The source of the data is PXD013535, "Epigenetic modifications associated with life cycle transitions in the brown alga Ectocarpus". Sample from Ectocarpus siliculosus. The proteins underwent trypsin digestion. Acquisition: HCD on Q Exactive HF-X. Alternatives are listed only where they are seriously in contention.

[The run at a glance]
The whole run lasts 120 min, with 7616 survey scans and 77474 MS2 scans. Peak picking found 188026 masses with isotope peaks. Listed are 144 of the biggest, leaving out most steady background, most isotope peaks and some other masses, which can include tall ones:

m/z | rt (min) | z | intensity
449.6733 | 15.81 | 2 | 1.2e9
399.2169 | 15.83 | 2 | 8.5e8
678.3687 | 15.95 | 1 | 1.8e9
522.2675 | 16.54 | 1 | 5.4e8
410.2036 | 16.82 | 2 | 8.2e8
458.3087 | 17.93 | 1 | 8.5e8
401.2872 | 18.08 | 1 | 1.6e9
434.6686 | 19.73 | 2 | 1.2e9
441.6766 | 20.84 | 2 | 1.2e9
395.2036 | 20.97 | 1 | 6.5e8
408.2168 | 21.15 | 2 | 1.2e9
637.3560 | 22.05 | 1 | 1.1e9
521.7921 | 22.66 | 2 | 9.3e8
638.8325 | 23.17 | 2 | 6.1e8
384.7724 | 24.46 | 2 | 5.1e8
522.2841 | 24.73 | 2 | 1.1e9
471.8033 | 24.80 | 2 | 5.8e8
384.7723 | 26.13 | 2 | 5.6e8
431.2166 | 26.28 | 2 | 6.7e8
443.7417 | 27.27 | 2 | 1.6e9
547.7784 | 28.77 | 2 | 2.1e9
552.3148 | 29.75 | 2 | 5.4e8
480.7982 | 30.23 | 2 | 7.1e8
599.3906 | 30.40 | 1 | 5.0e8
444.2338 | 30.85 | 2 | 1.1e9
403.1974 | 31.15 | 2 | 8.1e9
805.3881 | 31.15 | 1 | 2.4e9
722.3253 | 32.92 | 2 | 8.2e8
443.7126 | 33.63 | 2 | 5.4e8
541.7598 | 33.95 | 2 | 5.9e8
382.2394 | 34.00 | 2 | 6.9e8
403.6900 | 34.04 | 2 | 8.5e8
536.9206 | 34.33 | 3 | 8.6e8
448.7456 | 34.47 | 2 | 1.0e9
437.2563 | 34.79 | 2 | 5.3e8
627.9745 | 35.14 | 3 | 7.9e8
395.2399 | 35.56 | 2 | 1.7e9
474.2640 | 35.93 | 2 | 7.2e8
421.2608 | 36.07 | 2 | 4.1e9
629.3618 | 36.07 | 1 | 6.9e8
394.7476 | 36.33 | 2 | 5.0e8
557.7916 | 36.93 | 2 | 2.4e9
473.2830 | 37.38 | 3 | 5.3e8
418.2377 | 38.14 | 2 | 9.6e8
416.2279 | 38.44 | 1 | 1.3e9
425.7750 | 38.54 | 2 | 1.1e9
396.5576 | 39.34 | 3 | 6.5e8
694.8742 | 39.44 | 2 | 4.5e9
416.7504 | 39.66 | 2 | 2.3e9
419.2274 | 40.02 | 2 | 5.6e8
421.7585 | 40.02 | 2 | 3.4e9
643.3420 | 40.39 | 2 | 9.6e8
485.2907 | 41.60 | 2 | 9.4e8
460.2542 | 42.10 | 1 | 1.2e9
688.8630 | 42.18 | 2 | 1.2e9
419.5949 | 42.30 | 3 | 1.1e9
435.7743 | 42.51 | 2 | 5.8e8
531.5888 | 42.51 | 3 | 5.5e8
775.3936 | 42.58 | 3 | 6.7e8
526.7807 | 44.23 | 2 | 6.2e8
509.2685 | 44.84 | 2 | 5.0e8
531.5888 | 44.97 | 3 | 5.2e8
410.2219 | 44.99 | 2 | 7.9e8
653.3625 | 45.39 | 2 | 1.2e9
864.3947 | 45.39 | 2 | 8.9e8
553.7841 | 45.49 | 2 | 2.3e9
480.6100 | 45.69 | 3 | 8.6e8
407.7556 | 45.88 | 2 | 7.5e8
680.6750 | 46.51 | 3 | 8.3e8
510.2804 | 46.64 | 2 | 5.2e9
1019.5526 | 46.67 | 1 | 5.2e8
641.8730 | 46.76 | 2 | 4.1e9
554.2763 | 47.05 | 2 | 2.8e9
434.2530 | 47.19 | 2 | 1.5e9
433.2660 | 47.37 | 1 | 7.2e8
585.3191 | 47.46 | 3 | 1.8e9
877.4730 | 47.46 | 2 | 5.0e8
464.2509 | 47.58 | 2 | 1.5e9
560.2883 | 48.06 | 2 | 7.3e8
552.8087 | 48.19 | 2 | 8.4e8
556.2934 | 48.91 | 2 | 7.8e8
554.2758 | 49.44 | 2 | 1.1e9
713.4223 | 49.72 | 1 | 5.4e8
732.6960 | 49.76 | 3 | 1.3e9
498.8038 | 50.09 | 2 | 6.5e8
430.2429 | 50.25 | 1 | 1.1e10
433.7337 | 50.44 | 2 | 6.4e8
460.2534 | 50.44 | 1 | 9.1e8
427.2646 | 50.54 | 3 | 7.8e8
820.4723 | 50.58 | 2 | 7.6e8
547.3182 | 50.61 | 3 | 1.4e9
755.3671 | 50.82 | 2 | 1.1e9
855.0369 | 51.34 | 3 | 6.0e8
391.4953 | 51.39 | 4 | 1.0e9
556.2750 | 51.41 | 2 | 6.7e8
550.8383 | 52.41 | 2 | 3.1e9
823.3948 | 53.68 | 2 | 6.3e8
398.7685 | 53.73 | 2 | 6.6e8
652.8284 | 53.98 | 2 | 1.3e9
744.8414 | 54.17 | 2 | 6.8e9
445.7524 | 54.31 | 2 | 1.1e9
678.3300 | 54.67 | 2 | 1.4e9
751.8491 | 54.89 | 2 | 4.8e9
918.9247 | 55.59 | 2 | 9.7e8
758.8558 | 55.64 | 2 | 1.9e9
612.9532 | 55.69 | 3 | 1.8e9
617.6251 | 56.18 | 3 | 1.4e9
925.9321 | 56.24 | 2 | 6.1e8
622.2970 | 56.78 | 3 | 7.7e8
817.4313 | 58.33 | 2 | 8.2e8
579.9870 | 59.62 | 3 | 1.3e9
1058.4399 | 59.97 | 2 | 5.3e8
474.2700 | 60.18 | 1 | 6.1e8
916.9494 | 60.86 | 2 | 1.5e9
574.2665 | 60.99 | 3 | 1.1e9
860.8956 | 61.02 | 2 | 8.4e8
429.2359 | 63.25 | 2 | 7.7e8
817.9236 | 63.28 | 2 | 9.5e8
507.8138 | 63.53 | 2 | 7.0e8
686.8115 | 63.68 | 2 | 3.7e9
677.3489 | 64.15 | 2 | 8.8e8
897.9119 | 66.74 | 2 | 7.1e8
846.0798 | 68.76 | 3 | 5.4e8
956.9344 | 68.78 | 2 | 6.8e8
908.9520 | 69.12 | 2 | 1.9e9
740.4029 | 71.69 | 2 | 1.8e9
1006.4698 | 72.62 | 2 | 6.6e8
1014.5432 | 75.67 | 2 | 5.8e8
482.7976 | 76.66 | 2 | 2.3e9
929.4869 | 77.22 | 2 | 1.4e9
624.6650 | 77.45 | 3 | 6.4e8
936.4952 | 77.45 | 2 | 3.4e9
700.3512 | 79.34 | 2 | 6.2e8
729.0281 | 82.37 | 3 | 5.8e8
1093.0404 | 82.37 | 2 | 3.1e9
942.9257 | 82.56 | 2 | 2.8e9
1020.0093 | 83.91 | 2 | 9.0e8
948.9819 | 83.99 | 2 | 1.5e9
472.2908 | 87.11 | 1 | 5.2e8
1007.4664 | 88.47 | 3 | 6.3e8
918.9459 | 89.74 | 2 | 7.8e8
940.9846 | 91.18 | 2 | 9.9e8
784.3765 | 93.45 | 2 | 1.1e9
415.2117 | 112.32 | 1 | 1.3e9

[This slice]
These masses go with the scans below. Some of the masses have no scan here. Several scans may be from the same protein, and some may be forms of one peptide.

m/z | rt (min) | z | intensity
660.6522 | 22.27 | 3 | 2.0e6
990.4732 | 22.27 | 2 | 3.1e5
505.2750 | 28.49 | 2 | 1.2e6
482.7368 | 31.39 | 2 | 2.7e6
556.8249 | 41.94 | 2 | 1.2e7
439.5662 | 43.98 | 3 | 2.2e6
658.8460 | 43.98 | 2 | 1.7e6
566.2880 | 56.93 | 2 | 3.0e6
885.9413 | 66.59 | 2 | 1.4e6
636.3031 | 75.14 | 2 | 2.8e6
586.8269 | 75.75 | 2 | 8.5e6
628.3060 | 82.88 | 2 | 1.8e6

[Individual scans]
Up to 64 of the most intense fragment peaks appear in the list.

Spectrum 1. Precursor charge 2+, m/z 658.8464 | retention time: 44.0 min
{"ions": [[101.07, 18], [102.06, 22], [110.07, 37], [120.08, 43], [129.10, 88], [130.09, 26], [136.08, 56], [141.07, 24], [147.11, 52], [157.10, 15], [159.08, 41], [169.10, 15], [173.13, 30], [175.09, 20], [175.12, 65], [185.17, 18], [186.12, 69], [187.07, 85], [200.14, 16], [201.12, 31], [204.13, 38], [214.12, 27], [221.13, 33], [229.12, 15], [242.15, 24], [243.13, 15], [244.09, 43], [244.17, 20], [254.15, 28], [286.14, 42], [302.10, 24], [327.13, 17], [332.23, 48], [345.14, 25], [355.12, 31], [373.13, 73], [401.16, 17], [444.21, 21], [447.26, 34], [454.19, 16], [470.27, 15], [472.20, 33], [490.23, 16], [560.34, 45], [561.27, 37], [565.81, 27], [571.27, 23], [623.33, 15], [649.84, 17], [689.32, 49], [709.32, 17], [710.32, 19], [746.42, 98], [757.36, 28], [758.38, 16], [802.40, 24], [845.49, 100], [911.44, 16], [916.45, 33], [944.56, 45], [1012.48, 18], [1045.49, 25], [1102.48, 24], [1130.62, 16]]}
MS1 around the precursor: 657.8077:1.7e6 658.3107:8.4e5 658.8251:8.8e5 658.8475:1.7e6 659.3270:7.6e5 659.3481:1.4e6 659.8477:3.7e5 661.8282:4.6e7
Peak assignments: {"y1+": 147.11, "y2+": 204.13, "y3+": 332.23, "y4+": 447.26, "y5+": 560.34, "y6+": 746.42, "y7+": 845.49, "y8+": 944.56, "y10+": 1130.62, "y10++": 565.81, "y11++": 623.33, "b2+": 187.07, "b3+": 244.09, "b4+": 373.13, "b5+": 472.20, "b6+": 571.27, "y1-H2O+": 129.10, "y1-NH3+": 130.09, "y2-H2O+": 186.12, "b4-H2O+": 355.12, "b5-H2O+": 454.19, "a2+": 159.08, "a4+": 345.14, "a5+": 444.21, "precursor-H2O++": 649.84, "EV-CO internal": 201.12, "EV internal": 229.12, "GEV internal": 286.14, "DGE internal": 302.10, "immonium E": 102.06}
Putative peptide: ADGEVVWLDKGK (99%)
Probably mixed in: ASLENLQAEADR [z=2] - y1+ 175.12, y4+ 490.23, y5+ 561.27, y6+ 689.32, y7+ 802.40, y8+ 916.45, y9+ 1045.49

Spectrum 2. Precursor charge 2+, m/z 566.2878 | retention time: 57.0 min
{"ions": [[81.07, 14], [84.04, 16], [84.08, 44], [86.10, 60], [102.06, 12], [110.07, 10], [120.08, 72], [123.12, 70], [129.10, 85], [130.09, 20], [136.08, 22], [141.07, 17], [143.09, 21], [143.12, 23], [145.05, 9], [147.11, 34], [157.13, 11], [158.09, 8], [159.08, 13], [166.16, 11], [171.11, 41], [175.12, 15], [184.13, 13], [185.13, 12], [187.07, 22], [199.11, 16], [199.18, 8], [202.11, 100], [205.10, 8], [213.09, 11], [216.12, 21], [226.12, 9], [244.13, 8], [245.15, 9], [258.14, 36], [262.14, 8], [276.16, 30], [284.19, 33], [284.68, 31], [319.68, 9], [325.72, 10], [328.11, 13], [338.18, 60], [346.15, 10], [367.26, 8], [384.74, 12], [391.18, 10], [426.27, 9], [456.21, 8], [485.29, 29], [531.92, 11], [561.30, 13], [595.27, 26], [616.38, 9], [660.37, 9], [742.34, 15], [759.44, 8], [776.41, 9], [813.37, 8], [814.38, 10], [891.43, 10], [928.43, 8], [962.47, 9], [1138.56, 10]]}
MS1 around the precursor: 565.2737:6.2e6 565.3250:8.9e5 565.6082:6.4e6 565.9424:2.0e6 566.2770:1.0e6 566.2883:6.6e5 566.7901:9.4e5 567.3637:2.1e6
Compared with scan 1, the neutral mass is about 185.12 Da lighter. Recurring here: that scan's b2+ and y1+. Shifted by that mass: that scan's y4+ to 262.14 (y2+ here), y6+ to 561.30 (y4+ here), y7+ to 660.37 (y5+ here), y8+ to 759.44 (y6+ here).
Peak assignments: {"y1+": 147.11, "y2+": 262.14, "y4+": 561.30, "y5+": 660.37, "y6+": 759.44, "b2+": 187.07, "y1-H2O+": 129.10, "y1-NH3+": 130.09, "y2-H2O+": 244.13, "a2+": 159.08, "immonium E-H2O": 84.04, "immonium K-NH3": 84.08, "immonium L/I": 86.10, "immonium E": 102.06}
Putative peptide: ADGEVVWLDK (90%)
Probably mixed in: TPDDKPLNAFGFDEK [z=3] - b2+ 199.11, y2+ 276.16, y3+ 391.18, y5+ 595.27, y6+ 742.34, y7+ 813.37

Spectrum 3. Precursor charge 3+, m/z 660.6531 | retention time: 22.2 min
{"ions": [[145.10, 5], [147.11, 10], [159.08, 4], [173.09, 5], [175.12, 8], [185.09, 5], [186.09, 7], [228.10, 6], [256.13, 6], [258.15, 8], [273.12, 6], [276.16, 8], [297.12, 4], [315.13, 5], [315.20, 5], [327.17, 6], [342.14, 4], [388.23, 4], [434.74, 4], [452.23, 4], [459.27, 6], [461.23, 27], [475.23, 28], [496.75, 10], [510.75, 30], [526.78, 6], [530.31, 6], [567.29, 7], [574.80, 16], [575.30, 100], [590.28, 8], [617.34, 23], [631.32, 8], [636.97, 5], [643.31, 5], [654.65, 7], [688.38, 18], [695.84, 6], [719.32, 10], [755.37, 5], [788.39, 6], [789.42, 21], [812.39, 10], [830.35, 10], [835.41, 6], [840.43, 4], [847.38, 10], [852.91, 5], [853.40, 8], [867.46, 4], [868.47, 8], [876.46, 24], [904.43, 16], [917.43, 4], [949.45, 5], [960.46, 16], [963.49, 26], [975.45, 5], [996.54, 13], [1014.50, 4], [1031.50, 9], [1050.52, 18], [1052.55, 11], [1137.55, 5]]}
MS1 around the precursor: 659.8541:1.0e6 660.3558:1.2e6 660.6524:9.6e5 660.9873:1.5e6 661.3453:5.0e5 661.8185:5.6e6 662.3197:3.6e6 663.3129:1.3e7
Peak assignments: {"y1+": 147.11, "y2+": 276.16, "y5+": 590.28, "y6+": 719.32, "y7+": 847.38, "y8+": 960.46, "y9+": 1031.50, "y16++": 904.43, "y17+++": 636.97, "b2+": 173.09, "b7+": 755.37, "b8+": 812.39, "b9+": 949.45, "b9++": 475.23, "b10++": 510.75, "b11++": 567.29, "b12++": 631.32, "b13++": 695.84, "b15++": 788.39, "b16++": 852.91, "b17++": 917.43, "y2-H2O+": 258.15, "y7-NH3+": 830.35, "a2+": 145.10, "precursor-H2O+++": 654.65, "QEG-H2O internal": 297.12, "QEG internal": 315.13}
Putative peptide: ATAERPEGHALQEGQEEK (99%)

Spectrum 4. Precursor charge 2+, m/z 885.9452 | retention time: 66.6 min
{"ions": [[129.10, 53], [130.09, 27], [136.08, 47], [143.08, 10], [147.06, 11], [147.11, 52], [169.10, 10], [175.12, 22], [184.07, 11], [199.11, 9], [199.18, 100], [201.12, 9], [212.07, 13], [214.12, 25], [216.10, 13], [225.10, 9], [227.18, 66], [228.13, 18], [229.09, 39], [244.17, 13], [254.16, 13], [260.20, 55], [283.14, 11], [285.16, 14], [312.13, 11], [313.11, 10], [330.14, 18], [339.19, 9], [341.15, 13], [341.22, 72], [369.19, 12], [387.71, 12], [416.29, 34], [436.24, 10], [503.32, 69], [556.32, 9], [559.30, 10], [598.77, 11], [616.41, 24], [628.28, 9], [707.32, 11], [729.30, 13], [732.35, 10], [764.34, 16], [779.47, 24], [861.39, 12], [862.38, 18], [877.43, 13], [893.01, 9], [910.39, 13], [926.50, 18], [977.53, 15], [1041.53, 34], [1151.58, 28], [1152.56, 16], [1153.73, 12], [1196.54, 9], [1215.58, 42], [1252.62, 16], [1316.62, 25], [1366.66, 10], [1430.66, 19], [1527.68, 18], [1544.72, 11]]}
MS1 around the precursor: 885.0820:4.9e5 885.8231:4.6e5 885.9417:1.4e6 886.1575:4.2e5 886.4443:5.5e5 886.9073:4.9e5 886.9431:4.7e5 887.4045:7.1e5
Peak assignments: {"y1+": 147.11, "y2+": 260.20, "y4+": 416.29, "y5+": 503.32, "y6+": 616.41, "y7+": 779.47, "y8+": 926.50, "y9+": 1041.53, "y10+": 1215.58, "y11+": 1316.62, "y12+": 1430.66, "y13+": 1544.72, "b2+": 227.18, "b3+": 341.22, "y1-H2O+": 129.10, "y1-NH3+": 130.09, "y9-CH4SO+": 977.53, "y10-CH4SO+": 1151.58, "y11-CH4SO+": 1252.62, "y12-NH3++": 707.32, "y13-NH3+": 1527.68, "y13-NH3++": 764.34, "a2+": 199.18, "precursor-NH3++": 877.43, "LS internal": 201.12, "NT internal": 216.10, "LN internal": 228.13, "NN internal": 229.09, "NNT-H2O internal": 312.13, "NNT internal": 330.14, "immonium Y": 136.08}
Putative peptide: LLNNTC[+71.0371]DM[+15.9949]YLSGVIK (90%)

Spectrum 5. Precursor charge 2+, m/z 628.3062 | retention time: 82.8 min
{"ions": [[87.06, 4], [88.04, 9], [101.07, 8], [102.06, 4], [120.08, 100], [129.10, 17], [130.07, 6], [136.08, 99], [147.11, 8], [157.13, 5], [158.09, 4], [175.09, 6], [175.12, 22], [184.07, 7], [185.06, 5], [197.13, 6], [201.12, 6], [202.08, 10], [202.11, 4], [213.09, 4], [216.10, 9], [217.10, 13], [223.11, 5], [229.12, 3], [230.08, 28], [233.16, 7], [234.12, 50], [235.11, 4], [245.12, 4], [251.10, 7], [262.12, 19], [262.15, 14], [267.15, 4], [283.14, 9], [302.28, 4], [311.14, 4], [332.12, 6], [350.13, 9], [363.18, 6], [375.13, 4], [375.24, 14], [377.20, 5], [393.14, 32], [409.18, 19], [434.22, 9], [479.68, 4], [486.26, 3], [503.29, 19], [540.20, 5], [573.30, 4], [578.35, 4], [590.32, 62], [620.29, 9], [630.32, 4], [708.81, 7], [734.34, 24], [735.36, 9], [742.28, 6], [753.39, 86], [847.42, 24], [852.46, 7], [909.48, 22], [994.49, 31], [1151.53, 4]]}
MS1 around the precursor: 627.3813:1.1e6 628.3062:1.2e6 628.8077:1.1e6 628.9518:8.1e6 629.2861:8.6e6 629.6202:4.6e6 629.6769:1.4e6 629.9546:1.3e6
Peak assignments: {"y1+": 175.12, "y3+": 363.18, "y4+": 434.22, "y5+": 620.29, "y6+": 734.34, "y7+": 847.42, "y8+": 994.49, "b2+": 262.12, "b3+": 409.18, "y1-NH3+": 158.09, "a1+": 87.06, "a2+": 234.12, "immonium F": 120.08}
Putative peptide: NFFLNWAGMR (99%)
Probably mixed in: NDYFSDFSGVYSQISR [z=3] - b2+ 230.08, y2+ 262.15, y3+ 375.24, b3+ 393.14, y4+ 503.29, b4+ 540.20, y5+ 590.32, y6+ 753.39, y8+ 909.48

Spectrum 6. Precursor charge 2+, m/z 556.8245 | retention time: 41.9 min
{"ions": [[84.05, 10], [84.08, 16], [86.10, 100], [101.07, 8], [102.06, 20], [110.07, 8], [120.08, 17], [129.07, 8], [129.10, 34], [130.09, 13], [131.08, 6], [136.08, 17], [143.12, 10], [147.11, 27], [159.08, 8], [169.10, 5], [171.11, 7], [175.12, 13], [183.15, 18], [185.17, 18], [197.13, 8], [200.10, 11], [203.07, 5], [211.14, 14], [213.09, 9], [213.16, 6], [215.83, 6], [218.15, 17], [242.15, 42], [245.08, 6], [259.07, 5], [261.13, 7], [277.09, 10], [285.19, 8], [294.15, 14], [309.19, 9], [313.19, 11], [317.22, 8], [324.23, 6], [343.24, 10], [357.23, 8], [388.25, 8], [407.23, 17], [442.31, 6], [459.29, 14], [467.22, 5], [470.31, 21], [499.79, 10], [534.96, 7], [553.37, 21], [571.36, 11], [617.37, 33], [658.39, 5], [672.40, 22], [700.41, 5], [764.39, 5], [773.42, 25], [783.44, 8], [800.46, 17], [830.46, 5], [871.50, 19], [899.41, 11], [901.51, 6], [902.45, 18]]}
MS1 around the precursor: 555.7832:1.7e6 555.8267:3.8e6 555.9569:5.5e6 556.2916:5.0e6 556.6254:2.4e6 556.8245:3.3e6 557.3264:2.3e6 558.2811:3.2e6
Peak assignments: {"y1+": 147.11, "y2+": 218.15, "y3+": 317.22, "y4+": 388.25, "y5+": 459.29, "y7+": 672.40, "y8+": 800.46, "y9+": 871.50, "b2+": 129.07, "b3+": 242.15, "b4+": 313.19, "y1-H2O+": 129.10, "y1-NH3+": 130.09, "y8-NH3+": 783.44, "a2+": 101.07, "a4+": 285.19, "immonium Q-NH3": 84.05, "immonium K-NH3": 84.08, "immonium L/I": 86.10}
Putative peptide: AGLAQNVAAVAK (99%)
Probably mixed in: RVTITSDEM[+15.9949]PILM[+15.9949]K [z=3] - y2+ 294.15, b3+ 357.23, b4+ 470.31, b5+ 571.36, y5+ 617.37, b6+ 658.39, b7+ 773.42, b8+ 902.45

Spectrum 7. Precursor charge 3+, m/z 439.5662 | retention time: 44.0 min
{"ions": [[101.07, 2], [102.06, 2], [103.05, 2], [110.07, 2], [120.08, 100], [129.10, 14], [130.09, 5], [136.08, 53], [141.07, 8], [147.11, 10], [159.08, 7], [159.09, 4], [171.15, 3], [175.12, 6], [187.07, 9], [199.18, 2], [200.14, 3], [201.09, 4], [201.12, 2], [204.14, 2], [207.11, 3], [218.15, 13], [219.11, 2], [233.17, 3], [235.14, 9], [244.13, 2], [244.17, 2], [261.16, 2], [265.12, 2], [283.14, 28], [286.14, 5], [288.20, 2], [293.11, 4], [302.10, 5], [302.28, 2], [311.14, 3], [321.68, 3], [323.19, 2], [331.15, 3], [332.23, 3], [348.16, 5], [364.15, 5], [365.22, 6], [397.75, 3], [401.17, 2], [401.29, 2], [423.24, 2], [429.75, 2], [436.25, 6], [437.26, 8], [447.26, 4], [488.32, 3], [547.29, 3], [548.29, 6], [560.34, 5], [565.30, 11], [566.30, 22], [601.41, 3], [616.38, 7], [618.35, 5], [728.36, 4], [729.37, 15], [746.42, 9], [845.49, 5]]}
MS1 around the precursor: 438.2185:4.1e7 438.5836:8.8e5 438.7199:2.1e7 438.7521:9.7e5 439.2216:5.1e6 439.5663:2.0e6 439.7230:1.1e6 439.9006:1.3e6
Same neutral mass as scan 1, at another charge and at about the same time. Recurring here: scan 1's b2+, y1+, y2+, y3+, y4+, y5+, y6+ and y7+.
Peak assignments: {"y1+": 147.11, "y2+": 204.14, "y3+": 332.23, "y4+": 447.26, "y5+": 560.34, "y6+": 746.42, "y7+": 845.49, "y7++": 423.24, "b2+": 187.07, "y1-H2O+": 129.10, "y1-NH3+": 130.09, "a2+": 159.08, "immonium E": 102.06, "immonium W": 159.09}
Putative peptide: ADGEVVWLDKGK (90%)
Probably mixed in: FYEAFAK [z=2] - y2+ 218.15, b2+ 311.14, y3+ 365.22, y4+ 436.25, y5+ 565.30, y6+ 728.36

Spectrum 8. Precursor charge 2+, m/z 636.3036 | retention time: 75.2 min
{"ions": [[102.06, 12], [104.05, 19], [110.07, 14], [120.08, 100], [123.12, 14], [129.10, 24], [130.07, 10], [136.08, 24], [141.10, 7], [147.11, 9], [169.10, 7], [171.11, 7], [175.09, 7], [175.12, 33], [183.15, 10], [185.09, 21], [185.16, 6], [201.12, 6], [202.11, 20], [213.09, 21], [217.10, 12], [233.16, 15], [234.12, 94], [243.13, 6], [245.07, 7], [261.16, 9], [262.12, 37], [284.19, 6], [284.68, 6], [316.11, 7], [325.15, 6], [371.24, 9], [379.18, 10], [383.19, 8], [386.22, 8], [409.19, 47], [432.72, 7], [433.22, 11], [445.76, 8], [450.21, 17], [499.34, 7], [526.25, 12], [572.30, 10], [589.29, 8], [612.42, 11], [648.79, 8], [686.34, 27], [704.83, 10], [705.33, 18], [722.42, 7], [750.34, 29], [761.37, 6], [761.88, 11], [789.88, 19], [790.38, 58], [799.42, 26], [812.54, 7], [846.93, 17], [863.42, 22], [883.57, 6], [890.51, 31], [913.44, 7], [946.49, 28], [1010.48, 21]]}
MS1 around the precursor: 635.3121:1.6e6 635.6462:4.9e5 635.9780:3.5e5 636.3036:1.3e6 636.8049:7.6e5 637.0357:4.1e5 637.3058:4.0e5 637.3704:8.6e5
Compared with scan 5, this peptide measures about 15.99 Da heavier. The peaks in common include scan 5's b2+, b3+ and y1+. Shifted by that mass: scan 5's y3+ to 379.18, y4+ to 450.21, y6+ to 750.34, y7+ to 863.42, y8+ to 1010.48.
Peak assignments: {"y1+": 175.12, "y3+": 379.18, "y4+": 450.21, "y6+": 750.34, "y7+": 863.42, "y8+": 1010.48, "b2+": 262.12, "b3+": 409.19, "y4-CH4SO+": 386.22, "y6-CH4SO+": 686.34, "y7-CH4SO+": 799.42, "y8-CH4SO+": 946.49, "a2+": 234.12, "immonium M": 104.05, "immonium F": 120.08}
Putative peptide: NFFLNWAGM[+15.9949]R (99%)

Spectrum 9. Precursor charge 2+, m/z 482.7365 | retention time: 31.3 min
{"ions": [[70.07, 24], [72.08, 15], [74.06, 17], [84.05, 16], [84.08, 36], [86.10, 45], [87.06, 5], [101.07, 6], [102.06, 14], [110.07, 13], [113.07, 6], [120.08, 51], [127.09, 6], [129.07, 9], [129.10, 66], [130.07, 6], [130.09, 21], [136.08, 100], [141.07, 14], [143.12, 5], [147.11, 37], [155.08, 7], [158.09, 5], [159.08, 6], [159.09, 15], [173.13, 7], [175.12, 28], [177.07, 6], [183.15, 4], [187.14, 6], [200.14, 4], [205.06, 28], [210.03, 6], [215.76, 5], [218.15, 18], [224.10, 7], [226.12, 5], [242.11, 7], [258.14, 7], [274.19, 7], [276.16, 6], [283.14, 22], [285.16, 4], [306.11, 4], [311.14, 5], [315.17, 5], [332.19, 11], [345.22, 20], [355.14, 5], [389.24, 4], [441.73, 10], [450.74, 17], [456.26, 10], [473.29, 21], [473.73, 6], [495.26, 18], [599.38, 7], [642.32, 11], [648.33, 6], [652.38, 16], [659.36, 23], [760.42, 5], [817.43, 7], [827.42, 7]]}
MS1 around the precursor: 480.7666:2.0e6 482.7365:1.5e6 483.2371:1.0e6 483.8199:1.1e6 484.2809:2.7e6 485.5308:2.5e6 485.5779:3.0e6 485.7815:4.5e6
Peak assignments: {"y1+": 175.12, "y2+": 274.19, "y3+": 345.22, "y4+": 473.29, "y5+": 659.36, "y6+": 760.42, "y7+": 817.43, "b2+": 205.06, "b3+": 306.11, "y1-NH3+": 158.09, "y4-NH3+": 456.26, "b2-CH4SO+": 141.07, "b3-CH4SO+": 242.11, "a2+": 177.07, "precursor-CH4SO++": 450.74, "precursor-H2O++": 473.73, "immonium V": 72.08, "immonium T": 74.06, "immonium Q-NH3": 84.05, "immonium Q": 101.07, "immonium W": 159.09}
Putative peptide: M[+15.9949]GTWQAVR (99%)

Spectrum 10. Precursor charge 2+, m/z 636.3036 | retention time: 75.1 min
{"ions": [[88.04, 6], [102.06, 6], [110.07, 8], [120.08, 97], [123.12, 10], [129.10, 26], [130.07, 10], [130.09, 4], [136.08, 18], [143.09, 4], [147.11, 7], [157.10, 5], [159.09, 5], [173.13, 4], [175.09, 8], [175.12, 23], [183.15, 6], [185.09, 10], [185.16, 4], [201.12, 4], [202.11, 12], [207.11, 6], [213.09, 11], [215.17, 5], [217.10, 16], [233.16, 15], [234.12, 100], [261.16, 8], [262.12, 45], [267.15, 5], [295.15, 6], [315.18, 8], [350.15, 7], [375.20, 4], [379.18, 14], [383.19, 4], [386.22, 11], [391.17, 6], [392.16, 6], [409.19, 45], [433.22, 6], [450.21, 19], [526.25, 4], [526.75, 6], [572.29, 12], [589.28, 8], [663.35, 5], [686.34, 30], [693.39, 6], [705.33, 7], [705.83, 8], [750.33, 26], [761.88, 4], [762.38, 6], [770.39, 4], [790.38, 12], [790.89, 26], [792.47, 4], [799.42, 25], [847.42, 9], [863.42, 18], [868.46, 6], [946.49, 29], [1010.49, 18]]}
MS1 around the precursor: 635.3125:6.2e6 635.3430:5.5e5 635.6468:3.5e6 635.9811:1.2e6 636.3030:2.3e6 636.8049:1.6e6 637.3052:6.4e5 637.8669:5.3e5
Same precursor as scan 8 and at about the same time. The peaks in common include scan 8's b2+, b3+, y1+, y3+, y4+, y6+, y7+ and y8+.
Peak assignments: {"y1+": 175.12, "y3+": 379.18, "y4+": 450.21, "y6+": 750.33, "y7+": 863.42, "y8+": 1010.49, "b2+": 262.12, "b3+": 409.19, "y3-CH4SO+": 315.18, "y4-CH4SO+": 386.22, "y5-CH4SO+": 572.29, "y6-CH4SO+": 686.34, "y7-CH4SO+": 799.42, "y8-CH4SO+": 946.49, "b3-H2O+": 391.17, "b3-NH3+": 392.16, "a2+": 234.12, "FL-CO internal": 233.16, "FL internal": 261.16, "FF-CO internal": 267.15, "FF internal": 295.15, "FLN internal": 375.20, "immonium F": 120.08, "immonium W": 159.09}
Putative peptide: NFFLNWAGM[+15.9949]R (99%)

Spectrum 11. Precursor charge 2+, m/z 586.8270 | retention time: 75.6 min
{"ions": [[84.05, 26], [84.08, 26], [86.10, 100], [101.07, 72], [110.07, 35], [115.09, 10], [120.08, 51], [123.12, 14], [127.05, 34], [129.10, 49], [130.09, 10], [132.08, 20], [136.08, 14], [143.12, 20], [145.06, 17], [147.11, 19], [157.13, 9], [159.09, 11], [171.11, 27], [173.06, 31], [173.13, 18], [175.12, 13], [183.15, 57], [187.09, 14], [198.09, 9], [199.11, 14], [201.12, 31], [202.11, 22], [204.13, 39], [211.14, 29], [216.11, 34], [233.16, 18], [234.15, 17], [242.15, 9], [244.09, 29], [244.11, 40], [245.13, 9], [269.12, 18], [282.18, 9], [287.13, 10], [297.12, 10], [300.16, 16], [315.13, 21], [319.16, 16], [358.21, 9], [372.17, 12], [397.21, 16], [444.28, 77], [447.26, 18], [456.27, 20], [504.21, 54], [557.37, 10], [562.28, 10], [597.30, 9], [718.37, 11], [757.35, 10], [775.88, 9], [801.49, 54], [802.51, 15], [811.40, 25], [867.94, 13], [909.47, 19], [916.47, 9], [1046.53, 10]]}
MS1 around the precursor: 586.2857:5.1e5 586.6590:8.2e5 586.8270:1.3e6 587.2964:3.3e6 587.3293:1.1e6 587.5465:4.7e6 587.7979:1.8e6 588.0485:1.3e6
Peak assignments: {"y1+": 147.11, "y2+": 234.15, "y4+": 444.28, "y5+": 557.37, "y7+": 801.49, "b2+": 244.11, "b3+": 372.17, "y1-H2O+": 129.10, "y1-NH3+": 130.09, "y8-H2O++": 456.27, "a2+": 216.11, "PFL internal": 358.21, "immonium Q-NH3": 84.05, "immonium K-NH3": 84.08, "immonium L/I": 86.10, "immonium Q": 101.07, "immonium F": 120.08, "immonium W": 159.09}
Putative peptide: GWQPFLPLSK (99%)
Probably mixed in: GDAAVTPLADLEFHSFLDKDGK [z=4] - b2+ 173.06, y2+ 204.13, b4+ 315.13, y3+ 319.16, y4+ 447.26, y5+ 562.28, y8+ 909.47, y9+ 1046.53

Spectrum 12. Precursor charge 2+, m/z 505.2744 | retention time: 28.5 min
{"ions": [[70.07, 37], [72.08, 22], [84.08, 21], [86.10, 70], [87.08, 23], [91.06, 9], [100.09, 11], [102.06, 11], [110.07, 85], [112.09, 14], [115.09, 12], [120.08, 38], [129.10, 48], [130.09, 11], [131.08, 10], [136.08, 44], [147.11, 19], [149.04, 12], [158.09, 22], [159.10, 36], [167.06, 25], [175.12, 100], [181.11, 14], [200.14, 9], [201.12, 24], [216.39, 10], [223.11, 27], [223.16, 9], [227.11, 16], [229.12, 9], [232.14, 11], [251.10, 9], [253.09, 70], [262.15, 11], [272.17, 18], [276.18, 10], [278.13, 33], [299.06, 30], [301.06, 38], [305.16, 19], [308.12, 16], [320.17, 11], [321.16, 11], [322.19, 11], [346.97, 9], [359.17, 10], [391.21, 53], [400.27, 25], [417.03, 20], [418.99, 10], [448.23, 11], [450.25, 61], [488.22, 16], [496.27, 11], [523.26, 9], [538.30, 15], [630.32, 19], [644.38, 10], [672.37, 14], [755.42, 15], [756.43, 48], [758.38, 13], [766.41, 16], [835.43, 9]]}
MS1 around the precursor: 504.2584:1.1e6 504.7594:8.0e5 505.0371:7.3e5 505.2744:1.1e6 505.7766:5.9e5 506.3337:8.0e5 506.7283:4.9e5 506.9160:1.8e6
Peak assignments: {"y1+": 175.12, "y4+": 538.30, "y6+": 766.41, "b3+": 359.17, "b6+": 672.37, "b7+": 835.43, "y1-NH3+": 158.09, "y2-H2O+": 320.17, "y2-NH3+": 321.16, "b2-NH3+": 227.11, "a6+": 644.38, "precursor-H2O++": 496.27, "immonium L/I": 86.10, "immonium R-NH3": 112.09, "immonium Y": 136.08}
Putative peptide: SRDISIYR (99%)

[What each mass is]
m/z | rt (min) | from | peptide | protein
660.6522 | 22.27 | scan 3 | ATAERPEGHALQEGQEEK | Uncharacterized protein (D7G6W6)
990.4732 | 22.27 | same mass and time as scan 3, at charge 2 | ATAERPEGHALQEGQEEK | Uncharacterized protein (D7G6W6)
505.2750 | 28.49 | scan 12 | SRDISIYR | Uncharacterized protein (D7G6W6)
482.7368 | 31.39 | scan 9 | M[+15.9949]GTWQAVR | Uncharacterized protein (D7G6W6)
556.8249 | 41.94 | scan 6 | AGLAQNVAAVAK | Uncharacterized protein (D7G6W6)
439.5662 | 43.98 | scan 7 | ADGEVVWLDKGK | Uncharacterized protein (D7G6W6)
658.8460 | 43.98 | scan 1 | ADGEVVWLDKGK | Uncharacterized protein (D7G6W6)
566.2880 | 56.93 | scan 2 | ADGEVVWLDK | Uncharacterized protein (D7G6W6)
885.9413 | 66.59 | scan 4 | LLNNTC[+71.0371]DM[+15.9949]YLSGVIK | Uncharacterized protein (D7G6W6)
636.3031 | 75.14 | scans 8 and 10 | NFFLNWAGM[+15.9949]R | Uncharacterized protein (D7G6W6)
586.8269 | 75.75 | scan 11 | GWQPFLPLSK | Uncharacterized protein (D7G6W6)
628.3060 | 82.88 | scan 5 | NFFLNWAGMR | Uncharacterized protein (D7G6W6)

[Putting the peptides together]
- Scans 1, 2, 3, 4, 5, 6, 7, 8, 9, 10, 11 and 12: 9 peptides of Uncharacterized protein (Esi_0008_0060, D7G6W6). These scans cover residues 63-80, 112-123, 207-218, 227-244 and 250-282 of its 325 residues.